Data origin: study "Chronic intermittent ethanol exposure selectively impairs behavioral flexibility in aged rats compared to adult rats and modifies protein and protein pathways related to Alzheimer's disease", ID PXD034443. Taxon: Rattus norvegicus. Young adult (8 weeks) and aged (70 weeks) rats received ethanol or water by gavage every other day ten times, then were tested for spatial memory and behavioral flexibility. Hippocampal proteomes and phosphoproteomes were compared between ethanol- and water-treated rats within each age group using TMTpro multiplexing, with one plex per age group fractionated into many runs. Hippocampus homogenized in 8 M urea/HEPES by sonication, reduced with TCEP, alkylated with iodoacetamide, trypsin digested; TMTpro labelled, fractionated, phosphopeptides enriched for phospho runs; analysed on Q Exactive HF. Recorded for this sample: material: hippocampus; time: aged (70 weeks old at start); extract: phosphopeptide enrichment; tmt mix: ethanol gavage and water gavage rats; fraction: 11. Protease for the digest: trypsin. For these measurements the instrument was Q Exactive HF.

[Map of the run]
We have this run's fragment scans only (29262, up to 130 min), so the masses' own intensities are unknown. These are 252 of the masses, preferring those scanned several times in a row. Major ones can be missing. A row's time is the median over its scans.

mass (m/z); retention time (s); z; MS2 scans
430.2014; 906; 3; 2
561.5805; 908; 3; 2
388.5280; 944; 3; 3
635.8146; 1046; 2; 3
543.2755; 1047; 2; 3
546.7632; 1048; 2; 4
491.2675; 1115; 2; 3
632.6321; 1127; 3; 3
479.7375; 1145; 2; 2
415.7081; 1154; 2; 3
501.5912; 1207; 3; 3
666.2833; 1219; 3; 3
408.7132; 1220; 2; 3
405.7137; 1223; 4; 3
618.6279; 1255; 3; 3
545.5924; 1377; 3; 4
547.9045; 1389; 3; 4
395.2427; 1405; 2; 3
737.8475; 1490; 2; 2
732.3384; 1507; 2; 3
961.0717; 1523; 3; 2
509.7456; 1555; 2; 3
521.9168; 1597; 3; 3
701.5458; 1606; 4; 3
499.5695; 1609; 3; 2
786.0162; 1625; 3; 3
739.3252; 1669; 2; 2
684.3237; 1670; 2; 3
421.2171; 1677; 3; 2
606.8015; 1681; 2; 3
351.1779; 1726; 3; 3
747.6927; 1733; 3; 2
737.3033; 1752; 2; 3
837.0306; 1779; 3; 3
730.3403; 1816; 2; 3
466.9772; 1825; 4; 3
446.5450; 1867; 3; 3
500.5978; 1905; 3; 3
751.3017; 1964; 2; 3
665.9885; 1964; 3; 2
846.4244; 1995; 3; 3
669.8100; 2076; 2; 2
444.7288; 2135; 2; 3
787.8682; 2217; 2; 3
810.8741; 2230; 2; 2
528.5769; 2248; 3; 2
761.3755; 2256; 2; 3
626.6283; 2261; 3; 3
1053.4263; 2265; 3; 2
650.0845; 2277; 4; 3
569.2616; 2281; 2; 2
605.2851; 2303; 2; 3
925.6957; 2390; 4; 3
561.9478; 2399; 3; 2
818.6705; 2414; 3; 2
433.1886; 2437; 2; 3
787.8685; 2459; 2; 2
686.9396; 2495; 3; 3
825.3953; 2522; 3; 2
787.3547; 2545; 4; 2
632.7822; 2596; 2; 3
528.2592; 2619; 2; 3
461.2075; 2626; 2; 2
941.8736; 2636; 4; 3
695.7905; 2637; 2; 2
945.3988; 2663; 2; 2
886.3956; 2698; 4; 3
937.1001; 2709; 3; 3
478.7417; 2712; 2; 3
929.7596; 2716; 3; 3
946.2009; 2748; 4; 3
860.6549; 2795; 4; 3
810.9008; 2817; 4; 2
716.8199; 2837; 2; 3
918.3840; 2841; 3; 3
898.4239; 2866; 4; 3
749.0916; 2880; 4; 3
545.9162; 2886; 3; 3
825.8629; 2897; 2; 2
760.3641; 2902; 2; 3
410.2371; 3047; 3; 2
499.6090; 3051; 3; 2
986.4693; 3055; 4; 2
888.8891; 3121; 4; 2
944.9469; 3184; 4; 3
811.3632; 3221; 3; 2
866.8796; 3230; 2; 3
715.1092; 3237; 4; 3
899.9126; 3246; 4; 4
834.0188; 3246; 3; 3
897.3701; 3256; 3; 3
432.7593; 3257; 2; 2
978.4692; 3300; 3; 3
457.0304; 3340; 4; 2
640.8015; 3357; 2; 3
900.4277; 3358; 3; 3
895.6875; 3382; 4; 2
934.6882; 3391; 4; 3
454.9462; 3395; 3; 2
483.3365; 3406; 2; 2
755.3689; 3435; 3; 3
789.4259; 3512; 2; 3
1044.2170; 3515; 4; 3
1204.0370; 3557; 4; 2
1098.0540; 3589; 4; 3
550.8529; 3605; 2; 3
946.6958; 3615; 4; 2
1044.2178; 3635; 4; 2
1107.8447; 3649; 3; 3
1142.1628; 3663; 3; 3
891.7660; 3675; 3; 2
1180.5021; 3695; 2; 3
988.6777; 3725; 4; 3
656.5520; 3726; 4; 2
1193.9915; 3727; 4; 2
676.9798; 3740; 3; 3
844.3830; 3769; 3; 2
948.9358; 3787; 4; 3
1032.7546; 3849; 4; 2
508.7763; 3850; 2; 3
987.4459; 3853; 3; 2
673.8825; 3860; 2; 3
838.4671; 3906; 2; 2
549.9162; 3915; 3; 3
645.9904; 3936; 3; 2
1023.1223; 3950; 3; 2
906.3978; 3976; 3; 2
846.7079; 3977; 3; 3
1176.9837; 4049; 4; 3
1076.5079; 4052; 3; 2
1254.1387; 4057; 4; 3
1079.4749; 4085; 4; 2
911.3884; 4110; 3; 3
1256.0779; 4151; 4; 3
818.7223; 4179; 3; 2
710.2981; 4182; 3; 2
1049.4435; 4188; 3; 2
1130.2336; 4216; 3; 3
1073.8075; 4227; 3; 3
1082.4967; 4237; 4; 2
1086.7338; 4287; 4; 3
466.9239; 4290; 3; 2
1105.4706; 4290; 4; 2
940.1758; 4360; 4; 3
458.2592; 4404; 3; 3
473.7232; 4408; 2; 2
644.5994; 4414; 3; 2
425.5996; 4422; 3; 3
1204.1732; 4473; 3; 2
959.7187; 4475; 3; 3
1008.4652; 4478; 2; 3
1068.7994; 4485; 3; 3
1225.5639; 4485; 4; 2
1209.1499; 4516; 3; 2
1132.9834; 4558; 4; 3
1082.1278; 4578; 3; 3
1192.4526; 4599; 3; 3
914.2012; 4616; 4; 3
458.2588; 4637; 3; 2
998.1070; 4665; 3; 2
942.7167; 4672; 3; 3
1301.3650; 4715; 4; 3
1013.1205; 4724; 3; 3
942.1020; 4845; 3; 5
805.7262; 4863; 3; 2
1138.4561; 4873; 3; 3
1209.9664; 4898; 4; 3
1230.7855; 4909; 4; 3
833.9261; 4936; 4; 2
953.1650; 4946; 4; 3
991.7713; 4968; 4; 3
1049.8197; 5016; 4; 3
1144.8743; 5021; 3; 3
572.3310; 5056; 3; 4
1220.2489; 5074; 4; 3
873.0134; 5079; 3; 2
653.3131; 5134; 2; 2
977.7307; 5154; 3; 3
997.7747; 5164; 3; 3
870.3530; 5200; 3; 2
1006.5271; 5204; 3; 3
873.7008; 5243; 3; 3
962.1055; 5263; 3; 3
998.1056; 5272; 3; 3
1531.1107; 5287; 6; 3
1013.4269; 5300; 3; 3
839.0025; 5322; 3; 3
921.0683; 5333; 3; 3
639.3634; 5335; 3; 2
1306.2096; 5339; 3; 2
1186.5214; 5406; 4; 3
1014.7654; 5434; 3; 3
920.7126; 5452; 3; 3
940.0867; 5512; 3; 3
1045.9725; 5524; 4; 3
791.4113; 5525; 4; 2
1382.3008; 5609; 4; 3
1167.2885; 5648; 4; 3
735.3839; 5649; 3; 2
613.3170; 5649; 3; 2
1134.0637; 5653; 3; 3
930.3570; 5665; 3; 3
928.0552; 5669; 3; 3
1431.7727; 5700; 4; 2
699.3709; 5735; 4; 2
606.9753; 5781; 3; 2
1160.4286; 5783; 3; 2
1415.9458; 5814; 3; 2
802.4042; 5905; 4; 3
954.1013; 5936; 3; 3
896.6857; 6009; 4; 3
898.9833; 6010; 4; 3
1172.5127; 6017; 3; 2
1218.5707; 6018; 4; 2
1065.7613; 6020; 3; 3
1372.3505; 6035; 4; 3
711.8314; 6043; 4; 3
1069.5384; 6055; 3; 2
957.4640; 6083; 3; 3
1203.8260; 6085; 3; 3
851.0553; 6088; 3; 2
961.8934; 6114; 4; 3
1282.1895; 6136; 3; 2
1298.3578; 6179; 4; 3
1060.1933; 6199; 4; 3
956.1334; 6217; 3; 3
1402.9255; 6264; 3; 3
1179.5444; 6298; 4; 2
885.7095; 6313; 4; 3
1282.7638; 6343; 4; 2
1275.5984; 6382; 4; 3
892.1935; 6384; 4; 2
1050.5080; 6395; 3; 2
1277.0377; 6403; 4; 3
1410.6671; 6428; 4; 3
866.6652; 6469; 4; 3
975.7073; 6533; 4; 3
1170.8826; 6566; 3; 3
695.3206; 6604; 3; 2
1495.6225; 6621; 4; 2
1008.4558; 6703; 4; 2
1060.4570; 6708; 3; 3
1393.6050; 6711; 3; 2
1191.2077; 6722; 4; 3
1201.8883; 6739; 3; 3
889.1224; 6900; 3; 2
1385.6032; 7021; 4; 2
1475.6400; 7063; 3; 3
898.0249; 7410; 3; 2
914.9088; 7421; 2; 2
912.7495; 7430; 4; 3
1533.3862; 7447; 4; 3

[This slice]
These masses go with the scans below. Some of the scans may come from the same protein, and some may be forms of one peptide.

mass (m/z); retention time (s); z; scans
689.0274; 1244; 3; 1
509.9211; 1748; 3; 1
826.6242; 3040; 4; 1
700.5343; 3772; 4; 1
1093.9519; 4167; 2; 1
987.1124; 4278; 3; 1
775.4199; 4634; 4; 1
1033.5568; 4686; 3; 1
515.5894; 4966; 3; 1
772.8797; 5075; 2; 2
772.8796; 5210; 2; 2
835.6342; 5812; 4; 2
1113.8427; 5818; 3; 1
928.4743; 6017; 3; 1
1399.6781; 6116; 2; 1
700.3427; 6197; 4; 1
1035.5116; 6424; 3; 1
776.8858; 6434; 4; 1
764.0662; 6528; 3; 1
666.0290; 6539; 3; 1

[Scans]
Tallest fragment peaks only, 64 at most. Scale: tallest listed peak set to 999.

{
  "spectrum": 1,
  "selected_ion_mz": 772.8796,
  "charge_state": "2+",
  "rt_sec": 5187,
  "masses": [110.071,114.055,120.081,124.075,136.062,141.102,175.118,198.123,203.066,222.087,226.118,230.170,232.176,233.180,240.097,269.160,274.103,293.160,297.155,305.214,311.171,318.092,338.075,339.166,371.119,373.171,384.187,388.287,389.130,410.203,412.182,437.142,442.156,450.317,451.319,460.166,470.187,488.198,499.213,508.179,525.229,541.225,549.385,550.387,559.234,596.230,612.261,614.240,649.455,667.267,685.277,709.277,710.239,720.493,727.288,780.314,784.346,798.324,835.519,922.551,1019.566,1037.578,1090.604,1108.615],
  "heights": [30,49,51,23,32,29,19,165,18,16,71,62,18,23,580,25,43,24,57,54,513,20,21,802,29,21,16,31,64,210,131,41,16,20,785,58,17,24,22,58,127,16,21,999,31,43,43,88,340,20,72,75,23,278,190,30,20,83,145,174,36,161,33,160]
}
Peak identities: 114.055 b1, 203.066 internal DS, 240.097 b3-H3PO4, 274.103 internal ADS, 305.214 intact tag, 318.092 internal DSD, 338.075 b3, 339.166 b4-H3PO4, 373.171 internal VADS, 389.130 internal ADSD, 410.203 b5-H3PO4, 437.142 b4, 451.319 y1, 508.179 b5, 525.229 b6-H3PO4, 550.387 y2, 612.261 b7-H3PO4, 649.455 y3, 710.239 b7, 720.493 y4, 727.288 b8-H3PO4, 798.324 b9-H3PO4, 835.519 y5, 922.551 y6, 1019.566 y7-H2O, 1037.578 y7, 1090.604 y8-H2O, 1108.615 y8
Assignment: [Acetyl]-AGS[Phospho]VADSDAVVK[TMTpro] [confident]
From: Galectin (Lgalsl, B4F7A3)

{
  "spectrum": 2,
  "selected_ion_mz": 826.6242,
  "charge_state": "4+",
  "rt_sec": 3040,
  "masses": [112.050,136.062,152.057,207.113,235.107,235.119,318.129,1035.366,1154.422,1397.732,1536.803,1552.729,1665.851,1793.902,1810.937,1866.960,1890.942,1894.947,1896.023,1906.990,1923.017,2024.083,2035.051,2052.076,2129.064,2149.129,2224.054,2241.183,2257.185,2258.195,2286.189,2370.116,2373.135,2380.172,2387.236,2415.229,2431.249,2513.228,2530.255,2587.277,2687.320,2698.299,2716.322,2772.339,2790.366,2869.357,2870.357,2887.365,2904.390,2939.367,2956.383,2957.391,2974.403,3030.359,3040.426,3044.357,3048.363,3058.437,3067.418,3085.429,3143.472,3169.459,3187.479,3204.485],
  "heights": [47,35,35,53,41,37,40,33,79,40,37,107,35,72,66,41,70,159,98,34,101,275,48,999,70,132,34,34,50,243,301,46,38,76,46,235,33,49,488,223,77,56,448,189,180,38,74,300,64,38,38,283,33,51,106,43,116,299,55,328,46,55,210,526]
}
Peak identities: 235.119 internal PH, 318.129 y3-H3PO4, 1397.732 b9, 1536.803 b10-NH3, 1665.851 b11-NH3, 1793.902 b12-NH3, 1810.937 b12, 1906.990 b13-NH3, 2024.083 a14, 2035.051 b14-NH3, 2052.076 b14, 2149.129 b15, 2258.195 a16, 2286.189 b16, 2387.236 a17, 2415.229 b17, 2513.228 b18-NH3, 2530.255 b18, 2587.277 b19, 2698.299 b20-H2O, 2716.322 b20, 2869.357 b22-H2O, 2870.357 b22-NH3, 2887.365 b22, 2956.383 b23-H3PO4, 2957.391 b23-H3PO4 13C, 3085.429 b24-H3PO4
Assignment: [TMTpro]-VRPPQEEQEREQLQPHEN[Deamidated]GEGNS[Phospho]ET via the M+1 peak [doubtful]; else [TMTpro]-VRPPQEEQEREQLQPHENGEGN[Deamidated]S[Phospho]ET via the M+1 peak [doubtful]
From: Integrin subunit alpha V (Itgav, F1LZX9), if the peptide is right

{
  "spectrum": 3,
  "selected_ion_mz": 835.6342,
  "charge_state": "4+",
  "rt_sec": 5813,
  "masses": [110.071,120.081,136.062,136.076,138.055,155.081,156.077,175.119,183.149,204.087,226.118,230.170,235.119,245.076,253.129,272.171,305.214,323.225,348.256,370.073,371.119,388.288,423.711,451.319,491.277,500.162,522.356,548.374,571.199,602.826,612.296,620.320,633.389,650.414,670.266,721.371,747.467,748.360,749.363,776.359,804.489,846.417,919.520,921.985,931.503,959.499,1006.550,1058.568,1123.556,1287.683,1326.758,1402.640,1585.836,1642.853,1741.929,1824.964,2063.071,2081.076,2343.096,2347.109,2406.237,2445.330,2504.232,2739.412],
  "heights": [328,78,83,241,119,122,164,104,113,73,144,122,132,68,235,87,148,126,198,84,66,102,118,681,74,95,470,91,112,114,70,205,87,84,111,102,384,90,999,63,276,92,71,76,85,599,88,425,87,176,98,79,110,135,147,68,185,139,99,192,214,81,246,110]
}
Peak identities: 155.081 internal GP, 226.118 internal PQ, 245.076 internal ED, 305.214 intact tag, 451.319 y1, 491.277 b2, 522.356 y2, 602.826 y9²⁺, 620.320 b3, 633.389 y3-NH3, 650.414 y3, 721.371 a4, 747.467 y4, 749.363 b4, 804.489 y5, 846.417 b5, 919.520 y6, 931.503 a6, 959.499 b6, 1006.550 y7, 1058.568 b7, 1287.683 y10-H3PO4
Assignment: [TMTpro]-GEEEPLVGS[Phospho]EDEAVET[Phospho]PTSDGPQAK[TMTpro] [fairly confident]
From: Leukosialin (Spn, P13838)

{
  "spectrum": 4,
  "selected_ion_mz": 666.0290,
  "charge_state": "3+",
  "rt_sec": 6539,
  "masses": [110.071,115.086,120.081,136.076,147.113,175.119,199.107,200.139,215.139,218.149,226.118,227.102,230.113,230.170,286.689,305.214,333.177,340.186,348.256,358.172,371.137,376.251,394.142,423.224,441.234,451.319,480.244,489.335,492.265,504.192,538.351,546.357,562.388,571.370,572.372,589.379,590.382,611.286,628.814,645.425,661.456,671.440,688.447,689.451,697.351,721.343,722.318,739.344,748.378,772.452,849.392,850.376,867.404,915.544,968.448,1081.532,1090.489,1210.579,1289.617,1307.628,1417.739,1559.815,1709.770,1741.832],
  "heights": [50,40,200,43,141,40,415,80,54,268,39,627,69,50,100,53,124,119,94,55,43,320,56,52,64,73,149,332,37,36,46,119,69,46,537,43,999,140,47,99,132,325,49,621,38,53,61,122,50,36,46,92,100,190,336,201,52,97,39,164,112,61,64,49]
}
Peak identities: nothing assigned
Assignment: not identified

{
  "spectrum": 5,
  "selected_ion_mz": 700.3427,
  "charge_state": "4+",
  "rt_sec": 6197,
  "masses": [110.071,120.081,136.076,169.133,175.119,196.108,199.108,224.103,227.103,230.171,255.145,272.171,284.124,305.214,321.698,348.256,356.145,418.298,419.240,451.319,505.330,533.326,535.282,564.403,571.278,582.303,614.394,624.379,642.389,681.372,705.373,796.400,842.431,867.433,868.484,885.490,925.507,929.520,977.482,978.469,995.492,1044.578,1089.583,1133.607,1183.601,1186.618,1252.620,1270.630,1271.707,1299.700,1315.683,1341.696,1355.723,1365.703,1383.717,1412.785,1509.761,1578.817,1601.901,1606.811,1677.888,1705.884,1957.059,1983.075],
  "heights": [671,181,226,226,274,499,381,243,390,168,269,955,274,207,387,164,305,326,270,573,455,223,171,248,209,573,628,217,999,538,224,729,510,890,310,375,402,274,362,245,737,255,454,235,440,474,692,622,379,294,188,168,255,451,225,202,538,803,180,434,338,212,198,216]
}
Peak identities: 110.071 H immonium, 120.081 F immonium, 136.076 Y immonium, 175.119 y1, 255.145 y2-NH3, 272.171 y2, 305.214 intact tag, 418.298 b1, 419.240 y3, 505.330 a2, 533.326 b2, 535.282 b7²⁺, 582.303 y4, 681.372 y5, 705.373 b4, 796.400 y6, 842.431 b5, 867.433 y7, 977.482 y8-H2O, 978.469 y8-NH3, 995.492 y8, 1183.601 b8, 1252.620 b9-H2O, 1270.630 b9, 1355.723 a10, 1365.703 b10-H2O, 1383.717 b10, 1509.761 b12-H3PO4, 1606.811 b13-H3PO4, 1705.884 b14-H3PO4
Assignment: [TMTpro]-LDDGHLNNSLGS[Phospho]PVQADVYFPR [confident]
From: Galectin (Lgalsl, B4F7A3)

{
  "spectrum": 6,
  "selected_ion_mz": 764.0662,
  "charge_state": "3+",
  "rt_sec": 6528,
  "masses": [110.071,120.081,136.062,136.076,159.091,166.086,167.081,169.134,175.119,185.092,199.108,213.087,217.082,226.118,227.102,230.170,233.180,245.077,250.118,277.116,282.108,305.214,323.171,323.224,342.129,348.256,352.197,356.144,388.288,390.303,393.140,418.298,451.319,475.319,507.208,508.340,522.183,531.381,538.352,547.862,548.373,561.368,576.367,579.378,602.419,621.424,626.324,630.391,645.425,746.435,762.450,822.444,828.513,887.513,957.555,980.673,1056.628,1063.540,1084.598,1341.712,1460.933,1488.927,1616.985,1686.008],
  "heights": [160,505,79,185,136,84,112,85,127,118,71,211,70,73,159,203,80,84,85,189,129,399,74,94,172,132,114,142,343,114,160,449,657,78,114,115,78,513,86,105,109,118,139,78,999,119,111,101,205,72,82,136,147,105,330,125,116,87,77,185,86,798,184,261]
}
Peak identities: 120.081 F immonium, 166.086 y1, 185.092 internal PD-CO, 199.108 internal PE-CO, 213.087 internal PD, 217.082 internal DE-CO, 227.102 internal PE, 245.077 internal DE, 277.116 y2-H2O, 305.214 intact tag, 342.129 internal PDE, 356.144 internal PEE, 390.303 a1, 418.298 b1, 507.208 y4, 531.381 b2, 561.368 internal K[TMTpro]Q, 602.419 b3, 828.513 b5, 887.513 internal PEEVK[TMTpro], 957.555 b6, 1056.628 b7, 1460.933 a8, 1488.927 b8, 1616.985 b9, 1686.008 b10-H3PO4
Assignment: [TMTpro]-LLAPEEVK[TMTpro]QS[Phospho]PDEF [confident]
From: Potassium channel tetramerization domain containing 16 (Kctd16, A0ABK0M5I7)

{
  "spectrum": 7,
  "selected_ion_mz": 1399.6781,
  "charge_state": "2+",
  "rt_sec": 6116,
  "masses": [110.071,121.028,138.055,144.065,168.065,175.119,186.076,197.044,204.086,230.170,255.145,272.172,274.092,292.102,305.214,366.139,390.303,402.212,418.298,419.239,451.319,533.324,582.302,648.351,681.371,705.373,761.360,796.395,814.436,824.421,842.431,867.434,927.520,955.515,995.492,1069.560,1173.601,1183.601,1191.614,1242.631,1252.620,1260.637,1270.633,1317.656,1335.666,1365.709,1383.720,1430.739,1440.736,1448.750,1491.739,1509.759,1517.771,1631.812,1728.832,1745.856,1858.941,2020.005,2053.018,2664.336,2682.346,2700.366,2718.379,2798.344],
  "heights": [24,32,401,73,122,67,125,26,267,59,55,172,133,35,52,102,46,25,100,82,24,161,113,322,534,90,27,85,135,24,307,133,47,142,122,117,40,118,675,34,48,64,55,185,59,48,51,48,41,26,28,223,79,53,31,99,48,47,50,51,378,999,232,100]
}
Same neutral mass as scan 5, in a different charge state. Recurring here: scan 5's y1, y2, y3, y4, y5, y6, y7 and y8.
Peak identities: 110.071 H immonium, 175.119 y1, 255.145 y2-NH3, 272.172 y2, 305.214 intact tag, 390.303 a1, 402.212 y3-NH3, 418.298 b1, 419.239 y3, 533.324 b2, 582.302 y4, 648.351 b3, 681.371 y5, 705.373 b4, 796.395 y6, 814.436 a5, 824.421 b5-H2O, 842.431 b5, 867.434 y7, 927.520 a6, 955.515 b6, 995.492 y8, 1069.560 b7, 1173.601 y10-H2O, 1183.601 b8, 1191.614 y10, 1242.631 a9, 1252.620 b9-H2O, 1260.637 y11-H3PO4, 1270.633 b9, 1317.656 y12-H3PO4, 1365.709 b10-H2O, 1383.720 b10, 1430.739 y13-H3PO4, 1440.736 b11, 1509.759 b12-H3PO4, 1517.771 y14-H3PO4, 1631.812 y15-H3PO4, 1745.856 y16-H3PO4, 1858.941 y17-H3PO4, 2020.005 b17-H3PO4, 2053.018 y19-H3PO4, 2798.344 prec
Assignment: [TMTpro]-LDDGHLNNSLGS[Phospho]PVQADVYFPR [confident]
From: Galectin (Lgalsl, B4F7A3)

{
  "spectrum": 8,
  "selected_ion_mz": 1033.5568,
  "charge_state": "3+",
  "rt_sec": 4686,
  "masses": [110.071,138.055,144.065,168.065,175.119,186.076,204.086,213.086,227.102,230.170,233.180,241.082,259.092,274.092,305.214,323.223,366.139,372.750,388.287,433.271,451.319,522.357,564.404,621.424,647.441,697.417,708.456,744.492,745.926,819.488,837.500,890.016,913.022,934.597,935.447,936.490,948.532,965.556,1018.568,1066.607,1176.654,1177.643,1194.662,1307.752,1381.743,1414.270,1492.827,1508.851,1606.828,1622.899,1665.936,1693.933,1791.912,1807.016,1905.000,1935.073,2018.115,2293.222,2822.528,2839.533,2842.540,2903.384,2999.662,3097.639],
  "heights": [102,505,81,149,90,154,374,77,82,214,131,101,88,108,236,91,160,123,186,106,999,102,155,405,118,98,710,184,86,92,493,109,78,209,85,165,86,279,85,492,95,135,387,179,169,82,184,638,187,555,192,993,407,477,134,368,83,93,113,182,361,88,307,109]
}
Peak identities: 305.214 intact tag, 433.271 b1, 451.319 y1, 564.404 y2, 621.424 y3, 697.417 b8-H3PO4²⁺, 708.456 y4, 819.488 y5-H2O, 837.500 y5, 934.597 b3-H2O, 948.532 y6-NH3, 965.556 y6, 1018.568 b15-H3PO4²⁺, 1066.607 y7, 1176.654 y8-H2O, 1177.643 y8-NH3, 1194.662 y8, 1307.752 y9, 1492.827 y12, 1508.851 b9-H3PO4, 1606.828 b9, 1622.899 b11-H3PO4, 1693.933 b12-H3PO4, 1791.912 b12, 1807.016 b13-H3PO4, 1905.000 b13, 1935.073 b14-H3PO4, 2293.222 b17-H3PO4
Assignment: [TMTpro]-QK[TMTpro]SAT[Phospho]SLSN[Deamidated]GGAIQTQESGIK[TMTpro] [fairly confident]
From: Voltage-dependent N-type calcium channel subunit alpha-1B (Cacna1b, Q02294)

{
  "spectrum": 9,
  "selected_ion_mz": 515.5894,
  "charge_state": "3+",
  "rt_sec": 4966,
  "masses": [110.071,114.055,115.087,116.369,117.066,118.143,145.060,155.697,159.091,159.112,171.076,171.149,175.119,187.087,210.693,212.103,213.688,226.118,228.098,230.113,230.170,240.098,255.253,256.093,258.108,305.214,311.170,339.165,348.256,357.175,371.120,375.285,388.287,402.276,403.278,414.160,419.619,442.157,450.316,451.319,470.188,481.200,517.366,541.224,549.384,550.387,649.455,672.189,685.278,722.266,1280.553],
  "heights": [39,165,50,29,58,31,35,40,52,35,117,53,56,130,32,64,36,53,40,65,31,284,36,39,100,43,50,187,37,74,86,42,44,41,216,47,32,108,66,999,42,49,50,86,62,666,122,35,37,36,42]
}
Same neutral mass as scan 1, at another charge, but 4 min earlier. A modification may sit on another residue here, which would move the fragments between the two sites. The peaks in common include that scan's b1, y1, y2 and y3.
Peak identities: 114.055 b1, 117.066 internal GS-CO, 145.060 internal GS, 171.076 b2, 230.113 a3, 240.098 b3-H2O, 258.108 b3, 305.214 intact tag, 339.165 b4-H2O, 357.175 b4, 451.319 y1, 550.387 y2, 649.455 y3
Assignment: [Acetyl]-AGSVADS[Phospho]DAVVK[TMTpro] [confident]
From: Galectin (Lgalsl, B4F7A3)

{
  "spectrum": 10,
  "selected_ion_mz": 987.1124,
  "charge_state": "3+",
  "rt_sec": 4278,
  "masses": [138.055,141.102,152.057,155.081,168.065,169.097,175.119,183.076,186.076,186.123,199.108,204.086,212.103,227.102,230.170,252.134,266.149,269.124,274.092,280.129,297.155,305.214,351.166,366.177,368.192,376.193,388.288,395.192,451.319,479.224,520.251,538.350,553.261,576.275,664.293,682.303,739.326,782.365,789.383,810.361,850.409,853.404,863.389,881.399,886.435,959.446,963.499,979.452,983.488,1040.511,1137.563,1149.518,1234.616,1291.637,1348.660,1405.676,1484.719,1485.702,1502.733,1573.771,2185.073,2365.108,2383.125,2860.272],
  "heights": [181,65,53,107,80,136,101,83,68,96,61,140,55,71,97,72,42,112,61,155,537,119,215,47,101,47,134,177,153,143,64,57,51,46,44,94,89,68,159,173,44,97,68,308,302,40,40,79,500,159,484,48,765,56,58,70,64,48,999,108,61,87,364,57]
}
Peak identities: 141.102 internal AP-CO, 155.081 internal PG, 169.097 internal AP, 175.119 y1, 183.076 b2-H3PO4, 212.103 internal PN, 252.134 internal GPP, 266.149 internal PPA, 269.124 internal PGGG, 280.129 b3-H3PO4, 297.155 internal PAQ, 351.166 b4-H3PO4, 366.177 internal PGGGP, 368.192 internal APAQ, 376.193 y3, 395.192 y7²⁺, 479.224 b5-H3PO4, 553.261 internal PPAEGT, 576.275 b6-H3PO4, 789.383 y7, 886.435 y8, 983.488 y9, 1040.511 y10, 1137.563 y11, 1234.616 y12, 1291.637 y13, 1348.660 y14, 1405.676 y15, 1484.719 y16-H2O, 1485.702 y16-NH3, 1502.733 y16, 1573.771 y17, 2365.108 y26-H2O, 2383.125 y26
Assignment: [Acetyl]-S[Phospho]APAQPPAEGTEGAAPGGGPPGPPPNTTSNR [confident]
From: Vesicle-associated membrane protein 1 (Vamp1, Q63666)

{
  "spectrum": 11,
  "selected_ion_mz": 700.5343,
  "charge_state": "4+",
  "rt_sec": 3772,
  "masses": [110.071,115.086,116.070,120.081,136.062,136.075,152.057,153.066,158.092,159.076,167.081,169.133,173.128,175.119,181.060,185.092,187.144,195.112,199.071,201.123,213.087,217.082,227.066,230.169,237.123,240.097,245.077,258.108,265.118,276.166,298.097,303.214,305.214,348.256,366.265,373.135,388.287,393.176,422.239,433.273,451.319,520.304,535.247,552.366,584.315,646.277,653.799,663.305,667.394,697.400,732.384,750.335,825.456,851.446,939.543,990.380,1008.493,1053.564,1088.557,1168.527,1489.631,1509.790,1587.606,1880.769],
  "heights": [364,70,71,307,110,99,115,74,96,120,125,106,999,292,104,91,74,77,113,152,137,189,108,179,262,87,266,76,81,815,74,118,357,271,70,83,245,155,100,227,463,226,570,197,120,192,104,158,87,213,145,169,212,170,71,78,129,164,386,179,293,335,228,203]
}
Peak identities: 110.071 H immonium, 120.081 F immonium, 158.092 y1-NH3, 175.119 y1, 276.166 y2, 305.214 intact tag, 433.273 b1, 520.304 b2, 535.247 y5, 646.277 y6-NH3, 663.305 y6, 732.384 b4, 750.335 y7, 1008.493 b6, 1168.527 b7, 1489.631 b10-H3PO4, 1587.606 b10, 1880.769 b13-H3PO4
Assignment: [TMTpro]-QSPDEFC[Carbamidomethyl]HS[Phospho]DFEDASQGSDTR [confident]
From: Potassium channel tetramerization domain containing 16 (Kctd16, A0ABK0M5I7)

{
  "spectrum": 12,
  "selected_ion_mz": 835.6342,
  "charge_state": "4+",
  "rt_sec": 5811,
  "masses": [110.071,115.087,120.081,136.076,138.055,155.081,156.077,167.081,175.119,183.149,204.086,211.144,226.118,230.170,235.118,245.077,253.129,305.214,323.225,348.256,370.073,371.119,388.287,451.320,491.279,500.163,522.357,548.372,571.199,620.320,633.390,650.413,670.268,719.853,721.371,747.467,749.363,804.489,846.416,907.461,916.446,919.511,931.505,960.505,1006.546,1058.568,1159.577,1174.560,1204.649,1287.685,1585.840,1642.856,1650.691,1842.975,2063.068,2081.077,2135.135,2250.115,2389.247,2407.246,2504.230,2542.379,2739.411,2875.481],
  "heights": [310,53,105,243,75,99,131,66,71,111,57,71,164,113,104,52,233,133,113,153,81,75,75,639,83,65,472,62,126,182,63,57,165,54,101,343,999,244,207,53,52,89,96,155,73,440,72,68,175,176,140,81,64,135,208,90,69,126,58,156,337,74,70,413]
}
The same precursor as scan 3 and at about the same time. The peaks in common include scan 3's b7, y1, y2, y3, y4, y5, y6 and y7.
Peak identities: 155.081 internal GP, 183.149 internal PL-CO, 211.144 internal PL, 226.118 internal PQ, 245.077 internal ED, 305.214 intact tag, 451.320 y1, 491.279 b2, 522.357 y2, 620.320 b3, 633.390 y3-NH3, 650.413 y3, 721.371 a4, 747.467 y4, 749.363 b4, 804.489 y5, 846.416 b5, 919.511 y6, 1006.546 y7, 1058.568 b7, 1204.649 y9, 1287.685 y10-H3PO4
Assignment: [TMTpro]-GEEEPLVGS[Phospho]EDEAVET[Phospho]PTSDGPQAK[TMTpro] [confident]
From: Leukosialin (Spn, P13838)

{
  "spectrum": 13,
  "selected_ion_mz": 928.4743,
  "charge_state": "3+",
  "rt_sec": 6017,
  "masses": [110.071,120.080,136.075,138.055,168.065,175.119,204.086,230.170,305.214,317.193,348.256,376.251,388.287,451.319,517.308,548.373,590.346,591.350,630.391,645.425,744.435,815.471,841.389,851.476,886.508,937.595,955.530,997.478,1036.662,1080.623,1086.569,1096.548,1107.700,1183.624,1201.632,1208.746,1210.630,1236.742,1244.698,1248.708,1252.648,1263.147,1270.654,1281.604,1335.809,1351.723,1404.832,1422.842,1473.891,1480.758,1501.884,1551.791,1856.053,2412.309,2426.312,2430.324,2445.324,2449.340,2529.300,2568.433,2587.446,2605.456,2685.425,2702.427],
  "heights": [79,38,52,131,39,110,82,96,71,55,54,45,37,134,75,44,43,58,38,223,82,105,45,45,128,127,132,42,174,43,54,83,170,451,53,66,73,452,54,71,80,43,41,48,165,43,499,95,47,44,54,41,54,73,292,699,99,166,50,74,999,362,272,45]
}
Peak identities: 175.119 y1, 305.214 intact tag, 317.193 y3, 348.256 a1, 376.251 b1, 517.308 y5, 630.391 y6, 744.435 y7, 815.471 y8, 886.508 y9, 937.595 b3, 955.530 y10-H3PO4, 1036.662 b4, 1086.569 y11-H3PO4, 1107.700 b5, 1183.624 y12-H3PO4, 1208.746 a6, 1236.742 b6, 1281.604 y12, 1335.809 b7, 1404.832 b8-H3PO4, 1501.884 b9-H3PO4
Assignment: [TMTpro]-AK[TMTpro]EVAEVS[Phospho]PMS[Phospho]AANISIAAR [confident]
From: Voltage-dependent N-type calcium channel subunit alpha-1B (Cacna1b, Q02294)

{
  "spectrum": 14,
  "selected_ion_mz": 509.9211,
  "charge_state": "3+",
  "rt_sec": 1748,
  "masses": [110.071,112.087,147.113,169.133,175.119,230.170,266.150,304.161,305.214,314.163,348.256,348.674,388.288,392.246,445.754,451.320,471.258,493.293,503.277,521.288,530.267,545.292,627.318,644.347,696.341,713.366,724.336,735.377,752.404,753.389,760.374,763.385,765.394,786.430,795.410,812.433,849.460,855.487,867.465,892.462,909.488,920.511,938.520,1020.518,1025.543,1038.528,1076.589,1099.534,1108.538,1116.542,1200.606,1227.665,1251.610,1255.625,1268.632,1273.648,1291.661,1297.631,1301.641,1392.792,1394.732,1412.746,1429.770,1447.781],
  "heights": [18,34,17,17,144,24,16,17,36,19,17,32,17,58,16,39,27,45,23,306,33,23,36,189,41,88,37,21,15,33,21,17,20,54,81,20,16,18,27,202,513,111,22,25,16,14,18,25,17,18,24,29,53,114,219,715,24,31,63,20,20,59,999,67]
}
Peak identities: 112.087 R-NH3 immonium, 175.119 y1, 304.161 y2, 305.214 intact tag, 314.163 y5-NH3²⁺, 392.246 b1, 493.293 a2, 503.277 b2-H2O, 521.288 b2, 530.267 y4-NH3, 627.318 y5-NH3, 644.347 y5, 713.366 y6-H3PO4, 786.430 b5-H3PO4, 812.433 y7-H3PO4, 909.488 y8-H3PO4, 1038.528 y9-H3PO4
Assignment: [TMTpro]-SEPVS[Phospho]PSRER [confident]
From: Myocyte-specific enhancer factor 2D (Mef2d, O89038)

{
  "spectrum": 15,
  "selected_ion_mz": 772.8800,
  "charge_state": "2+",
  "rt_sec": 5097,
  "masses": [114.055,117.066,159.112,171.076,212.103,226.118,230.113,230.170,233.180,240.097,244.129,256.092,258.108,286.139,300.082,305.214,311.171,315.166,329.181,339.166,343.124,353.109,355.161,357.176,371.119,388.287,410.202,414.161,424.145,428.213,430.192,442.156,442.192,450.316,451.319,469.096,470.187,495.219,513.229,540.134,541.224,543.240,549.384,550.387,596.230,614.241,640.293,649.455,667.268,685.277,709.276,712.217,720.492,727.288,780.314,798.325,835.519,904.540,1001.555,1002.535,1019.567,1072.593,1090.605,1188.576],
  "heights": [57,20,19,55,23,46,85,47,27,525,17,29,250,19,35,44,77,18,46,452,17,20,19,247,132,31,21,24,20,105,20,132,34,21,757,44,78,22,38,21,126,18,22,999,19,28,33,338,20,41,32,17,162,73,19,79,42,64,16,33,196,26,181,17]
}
Same precursor as scan 1. A modification may sit on another residue here, which would move the fragments between the two sites. The peaks in common include scan 1's b1, y1, y2, y3, y4 and y5.
Peak identities: 114.055 b1, 171.076 b2, 226.118 internal GSV-H2O, 230.113 a3, 240.097 b3-H2O, 244.129 internal GSV, 258.108 b3, 286.139 internal VAD, 305.214 intact tag, 315.166 internal GSVA, 329.181 a4, 339.166 b4-H2O, 357.176 b4, 410.202 b5-H2O, 428.213 b5, 451.319 y1, 469.096 internal ADS[Phospho]D, 543.240 b6, 550.387 y2, 649.455 y3, 720.492 y4, 727.288 b8-H3PO4, 798.325 b9-H3PO4, 835.519 y5, 904.540 y6-H3PO4, 1019.567 y7-H3PO4, 1090.605 y8-H3PO4, 1188.576 y8
Assignment: [Acetyl]-AGSVADS[Phospho]DAVVK[TMTpro] [confident]
From: Galectin (Lgalsl, B4F7A3)

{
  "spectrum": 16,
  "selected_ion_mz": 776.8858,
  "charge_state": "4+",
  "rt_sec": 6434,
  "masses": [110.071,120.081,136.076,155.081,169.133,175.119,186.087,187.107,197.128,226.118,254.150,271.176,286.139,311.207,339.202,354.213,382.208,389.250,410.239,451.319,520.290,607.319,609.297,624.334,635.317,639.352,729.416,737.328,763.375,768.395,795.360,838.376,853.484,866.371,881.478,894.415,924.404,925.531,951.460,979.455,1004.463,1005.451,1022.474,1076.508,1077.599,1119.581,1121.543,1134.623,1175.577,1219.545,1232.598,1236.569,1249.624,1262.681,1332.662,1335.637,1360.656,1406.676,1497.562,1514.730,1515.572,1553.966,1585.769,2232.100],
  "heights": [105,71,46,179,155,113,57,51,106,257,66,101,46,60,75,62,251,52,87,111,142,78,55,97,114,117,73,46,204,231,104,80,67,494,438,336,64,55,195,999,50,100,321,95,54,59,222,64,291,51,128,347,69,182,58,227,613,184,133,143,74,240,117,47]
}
Peak identities: 110.071 H immonium, 155.081 internal PG, 169.133 internal PV-CO, 175.119 y1, 186.087 internal GQ, 197.128 internal PV, 226.118 internal QP, 254.150 internal PVG, 271.176 y2-NH3, 286.139 internal AVD, 339.202 internal PGAL, 382.208 internal PVGQ, 389.250 y3, 410.239 internal PGALA, 520.290 y4, 635.317 y5, 639.352 b4-H3PO4, 737.328 b4, 763.375 y6, 768.395 b5-H3PO4, 838.376 a5, 866.371 b5, 881.478 b6-H3PO4, 894.415 y7, 951.460 a6, 979.455 b6, 1004.463 y8-H2O, 1005.451 y8-NH3, 1022.474 y8, 1076.508 b7, 1077.599 b8-H3PO4, 1121.543 y9, 1134.623 b9-H3PO4, 1175.577 b8, 1219.545 y10-NH3, 1232.598 b9, 1236.569 y10, 1262.681 b10-H3PO4, 1332.662 a10, 1335.637 y11, 1360.656 b10, 1406.676 y12, 1514.730 b12, 1585.769 b13
Assignment: [TMTpro]-GHS[Phospho]AEIPVGQPGALAVDVQMQN[Deamidated]MTLR [fairly confident]
From: Voltage-dependent N-type calcium channel subunit alpha-1B (Cacna1b, Q02294)

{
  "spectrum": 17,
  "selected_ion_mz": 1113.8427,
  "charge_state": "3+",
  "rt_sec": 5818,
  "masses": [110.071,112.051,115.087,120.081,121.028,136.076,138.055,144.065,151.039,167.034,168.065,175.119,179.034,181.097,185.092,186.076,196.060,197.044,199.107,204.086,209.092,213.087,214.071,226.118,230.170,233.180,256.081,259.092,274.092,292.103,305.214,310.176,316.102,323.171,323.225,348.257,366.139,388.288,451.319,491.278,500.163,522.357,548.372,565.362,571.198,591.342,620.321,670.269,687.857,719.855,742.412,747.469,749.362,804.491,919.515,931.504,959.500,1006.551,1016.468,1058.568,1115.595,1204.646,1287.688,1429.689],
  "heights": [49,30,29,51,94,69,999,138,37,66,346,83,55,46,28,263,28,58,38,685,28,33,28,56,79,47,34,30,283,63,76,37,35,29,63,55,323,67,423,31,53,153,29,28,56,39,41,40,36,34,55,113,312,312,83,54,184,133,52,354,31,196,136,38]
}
Same neutral mass as scan 3, at another charge and at about the same time. Recurring here: scan 3's b6, b7, y1, y2, y4, y5, y6 and y7.
Peak identities: 305.214 intact tag, 451.319 y1, 491.278 b2, 522.357 y2, 620.321 b3, 747.469 y4, 749.362 b4, 804.491 y5, 919.515 y6, 931.504 a6, 959.500 b6, 1006.551 y7, 1058.568 b7, 1115.595 b8, 1204.646 y9, 1287.688 y10-H3PO4
Assignment: [TMTpro]-GEEEPLVGS[Phospho]EDEAVET[Phospho]PTSDGPQAK[TMTpro] [confident]
From: Leukosialin (Spn, P13838)

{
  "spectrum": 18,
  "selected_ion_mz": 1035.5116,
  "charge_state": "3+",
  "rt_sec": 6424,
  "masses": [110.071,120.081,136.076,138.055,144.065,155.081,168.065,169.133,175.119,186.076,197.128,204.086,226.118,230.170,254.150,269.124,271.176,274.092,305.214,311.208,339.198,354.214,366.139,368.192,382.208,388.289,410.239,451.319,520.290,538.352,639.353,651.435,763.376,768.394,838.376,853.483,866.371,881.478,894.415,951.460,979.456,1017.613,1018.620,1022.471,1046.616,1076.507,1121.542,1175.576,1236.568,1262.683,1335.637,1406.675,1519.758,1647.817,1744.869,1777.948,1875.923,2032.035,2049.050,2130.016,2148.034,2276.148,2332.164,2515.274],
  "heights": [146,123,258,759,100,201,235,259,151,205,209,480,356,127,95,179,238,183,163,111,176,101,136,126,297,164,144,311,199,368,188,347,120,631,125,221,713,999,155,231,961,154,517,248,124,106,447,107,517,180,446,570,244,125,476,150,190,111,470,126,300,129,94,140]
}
Same neutral mass as scan 16, in a different charge state and at about the same time. The peaks in common include that scan's y4, y6, y7, y8, y9, y10, y11 and y12.
Peak identities: 110.071 H immonium, 155.081 internal PG, 169.133 internal PV-CO, 175.119 y1, 197.128 internal PV, 226.118 internal QP, 254.150 internal PVG, 271.176 y2-NH3, 305.214 intact tag, 382.208 internal PVGQ, 410.239 internal PGALA, 520.290 y4, 639.353 b4-H3PO4, 763.376 y6, 768.394 b5-H3PO4, 838.376 a5, 866.371 b5, 881.478 b6-H3PO4, 894.415 y7, 951.460 a6, 979.456 b6, 1022.471 y8, 1076.507 b7, 1121.542 y9, 1175.576 b8, 1236.568 y10, 1262.683 b10-H3PO4, 1335.637 y11, 1406.675 y12, 1519.758 y13, 1647.817 y15, 1744.869 y16
Assignment: [TMTpro]-GHS[Phospho]AEIPVGQPGALAVDVQMQN[Deamidated]MTLR [leaning]; else [TMTpro]-GHS[Phospho]AEIPVGQPGALAVDVQMQ[Deamidated]NMTLR [doubtful]
From: Voltage-dependent N-type calcium channel subunit alpha-1B (Cacna1b, Q02294)

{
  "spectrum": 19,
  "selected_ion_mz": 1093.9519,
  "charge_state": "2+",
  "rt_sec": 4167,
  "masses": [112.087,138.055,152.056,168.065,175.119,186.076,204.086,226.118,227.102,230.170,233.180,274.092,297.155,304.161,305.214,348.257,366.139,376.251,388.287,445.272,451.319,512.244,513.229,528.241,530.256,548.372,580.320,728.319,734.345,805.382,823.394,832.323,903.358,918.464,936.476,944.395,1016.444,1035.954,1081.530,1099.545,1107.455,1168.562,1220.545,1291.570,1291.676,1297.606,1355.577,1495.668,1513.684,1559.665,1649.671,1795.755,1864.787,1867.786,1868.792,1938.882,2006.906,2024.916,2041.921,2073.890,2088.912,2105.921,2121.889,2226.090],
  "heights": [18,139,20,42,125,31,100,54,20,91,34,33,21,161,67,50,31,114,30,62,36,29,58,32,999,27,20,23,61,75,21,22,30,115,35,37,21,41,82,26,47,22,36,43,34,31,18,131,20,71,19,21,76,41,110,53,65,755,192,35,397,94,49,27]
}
Peak identities: 112.087 R-NH3 immonium, 175.119 y1, 304.161 y2, 305.214 intact tag, 348.257 a1, 376.251 b1, 445.272 b2-H3PO4, 512.244 y4-H2O, 513.229 y4-NH3, 530.256 y4, 728.319 y6-CH4SO, 734.345 b4-H3PO4, 805.382 b5-H3PO4, 832.323 b4, 903.358 b5, 918.464 b6-H3PO4, 944.395 y8-CH4SO, 1016.444 b6, 1081.530 b7-H3PO4, 1107.455 y9-CH4SO, 1168.562 b8-H3PO4, 1220.545 y10-CH4SO, 1291.570 y11-CH4SO, 1297.606 b9-H3PO4, 1355.577 y11, 1559.665 b11-H3PO4
Assignment: [TMTpro]-AS[Phospho]C[Carbamidomethyl]EALYSEM[Oxidation]DPEER [confident]
From: Voltage-dependent N-type calcium channel subunit alpha-1B (Cacna1b, Q02294)

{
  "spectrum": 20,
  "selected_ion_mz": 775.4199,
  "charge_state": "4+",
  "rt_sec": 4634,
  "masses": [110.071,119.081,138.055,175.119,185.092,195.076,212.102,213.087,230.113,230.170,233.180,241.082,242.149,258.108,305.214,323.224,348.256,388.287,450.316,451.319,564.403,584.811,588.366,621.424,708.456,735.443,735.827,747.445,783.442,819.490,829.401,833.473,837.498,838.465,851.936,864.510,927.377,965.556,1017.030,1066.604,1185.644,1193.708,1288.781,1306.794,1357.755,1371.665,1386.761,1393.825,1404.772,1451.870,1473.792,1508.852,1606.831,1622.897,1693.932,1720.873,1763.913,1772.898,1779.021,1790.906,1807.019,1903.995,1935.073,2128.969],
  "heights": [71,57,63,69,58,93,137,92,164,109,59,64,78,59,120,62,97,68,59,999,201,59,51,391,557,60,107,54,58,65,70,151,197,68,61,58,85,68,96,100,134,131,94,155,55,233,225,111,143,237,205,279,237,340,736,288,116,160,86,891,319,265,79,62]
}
Same neutral mass as scan 8, in a different charge state. A modification may sit on another residue here, which would move the fragments between the two sites. Shared peaks include that scan's b9, y1, y2, y3, y4, y5, y6 and y7.
Peak identities: 212.102 internal QT-H2O, 230.113 internal QT, 242.149 internal IQ, 258.108 internal QE, 305.214 intact tag, 451.319 y1, 564.403 y2, 621.424 y3, 708.456 y4, 783.442 b10-H3PO4²⁺, 819.490 y5-H2O, 837.498 y5, 851.936 b11-H2O²⁺, 965.556 y6, 1017.030 b14²⁺, 1066.604 y7, 1193.708 b6-H3PO4, 1306.794 b7-H3PO4, 1386.761 b7-H2O, 1393.825 b8-H3PO4, 1404.772 b7, 1473.792 b8-H2O, 1508.852 b9-H3PO4, 1606.831 b9, 1622.897 b11-H3PO4, 1693.932 b12-H3PO4, 1720.873 b11, 1807.019 b13-H3PO4, 1935.073 b14-H3PO4
Assignment: [TMTpro]-QK[TMTpro]S[Phospho]ATSLSN[Deamidated]GGAIQTQESGIK[TMTpro] [fairly confident]
From: Voltage-dependent N-type calcium channel subunit alpha-1B (Cacna1b, Q02294)

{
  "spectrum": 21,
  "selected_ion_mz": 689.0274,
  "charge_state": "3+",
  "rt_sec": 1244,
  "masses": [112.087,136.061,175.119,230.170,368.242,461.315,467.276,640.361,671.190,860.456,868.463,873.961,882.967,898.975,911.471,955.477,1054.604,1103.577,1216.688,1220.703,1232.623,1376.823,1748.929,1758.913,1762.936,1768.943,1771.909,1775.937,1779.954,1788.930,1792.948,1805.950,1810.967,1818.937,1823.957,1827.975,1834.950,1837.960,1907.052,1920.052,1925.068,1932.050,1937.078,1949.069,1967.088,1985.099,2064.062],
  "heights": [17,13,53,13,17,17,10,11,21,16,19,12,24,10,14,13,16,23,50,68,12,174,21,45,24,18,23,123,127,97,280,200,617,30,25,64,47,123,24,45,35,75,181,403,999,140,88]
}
Peak identities: 112.087 R-NH3 immonium, 175.119 y1, 368.242 y3²⁺, 461.315 b1, 467.276 y5-H3PO4²⁺, 1103.577 b8-H3PO4, 1232.623 b9-H3PO4, 1792.948 b11-H3PO4
Assignment: [TMTpro]-RQPSSSSS[Phospho]EK[TMTpro]QR [tentative]; else [TMTpro]-RQPSS[Phospho]SSSEK[TMTpro]QR [doubtful]; else [TMTpro]-RQPSSS[Phospho]SSEK[TMTpro]QR [doubtful]; else [TMTpro]-RQPSSSS[Phospho]SEK[TMTpro]QR [doubtful]
Localization is not certain.
From: Voltage-dependent N-type calcium channel subunit alpha-1B (Cacna1b, Q02294), if the peptide is right

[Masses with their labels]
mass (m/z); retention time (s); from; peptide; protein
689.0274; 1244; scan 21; [TMTpro]-RQPSSSSS[Phospho]EK[TMTpro]QR (only a guess); Cacna1b, if the peptide is right
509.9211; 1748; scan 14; [TMTpro]-SEPVS[Phospho]PSRER; Mef2d
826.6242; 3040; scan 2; [TMTpro]-VRPPQEEQEREQLQPHEN[Deamidated]GEGNS[Phospho]ET via the M+1 peak (only a guess); Itgav, if the peptide is right
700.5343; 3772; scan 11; [TMTpro]-QSPDEFC[Carbamidomethyl]HS[Phospho]DFEDASQGSDTR; Kctd16
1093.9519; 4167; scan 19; [TMTpro]-AS[Phospho]C[Carbamidomethyl]EALYSEM[Oxidation]DPEER; Cacna1b
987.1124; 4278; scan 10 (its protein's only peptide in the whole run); [Acetyl]-S[Phospho]APAQPPAEGTEGAAPGGGPPGPPPNTTSNR; Vamp1 (rests on one peptide)
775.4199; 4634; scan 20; [TMTpro]-QK[TMTpro]S[Phospho]ATSLSN[Deamidated]GGAIQTQESGIK[TMTpro]; Cacna1b
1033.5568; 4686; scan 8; [TMTpro]-QK[TMTpro]SAT[Phospho]SLSN[Deamidated]GGAIQTQESGIK[TMTpro]; Cacna1b
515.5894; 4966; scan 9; [Acetyl]-AGSVADS[Phospho]DAVVK[TMTpro]; Lgalsl
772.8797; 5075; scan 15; [Acetyl]-AGSVADS[Phospho]DAVVK[TMTpro]; Lgalsl
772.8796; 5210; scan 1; [Acetyl]-AGS[Phospho]VADSDAVVK[TMTpro]; Lgalsl
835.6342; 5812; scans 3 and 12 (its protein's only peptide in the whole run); [TMTpro]-GEEEPLVGS[Phospho]EDEAVET[Phospho]PTSDGPQAK[TMTpro]; Spn (rests on one peptide)
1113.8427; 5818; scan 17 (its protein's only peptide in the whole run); [TMTpro]-GEEEPLVGS[Phospho]EDEAVET[Phospho]PTSDGPQAK[TMTpro]; Spn (rests on one peptide)
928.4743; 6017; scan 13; [TMTpro]-AK[TMTpro]EVAEVS[Phospho]PMS[Phospho]AANISIAAR; Cacna1b
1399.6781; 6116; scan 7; [TMTpro]-LDDGHLNNSLGS[Phospho]PVQADVYFPR; Lgalsl
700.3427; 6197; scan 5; [TMTpro]-LDDGHLNNSLGS[Phospho]PVQADVYFPR; Lgalsl
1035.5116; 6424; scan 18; [TMTpro]-GHS[Phospho]AEIPVGQPGALAVDVQMQN[Deamidated]MTLR (uncertain); Cacna1b
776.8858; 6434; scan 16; [TMTpro]-GHS[Phospho]AEIPVGQPGALAVDVQMQN[Deamidated]MTLR; Cacna1b
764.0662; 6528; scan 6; [TMTpro]-LLAPEEVK[TMTpro]QS[Phospho]PDEF; Kctd16
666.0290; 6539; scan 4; unassigned; -

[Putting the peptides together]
- Scans 1, 5, 7, 9 and 15: 2 peptides of Galectin (Lgalsl, B4F7A3). These scans cover residues 174-207 of its 344 residues.
- Scans 6 and 11: 2 peptides of Potassium channel tetramerization domain containing 16 (Kctd16, A0ABK0M5I7). These scans cover residues 121-149 of its 427 residues.
- Scans 8, 13, 16, 18, 19 and 20: 4 peptides of Voltage-dependent N-type calcium channel subunit alpha-1B (Cacna1b, Q02294). These scans cover residues 739-758, 783-797, 1914-1934 and 1958-1983 of its 2336 residues. Scan 21 may belong here too.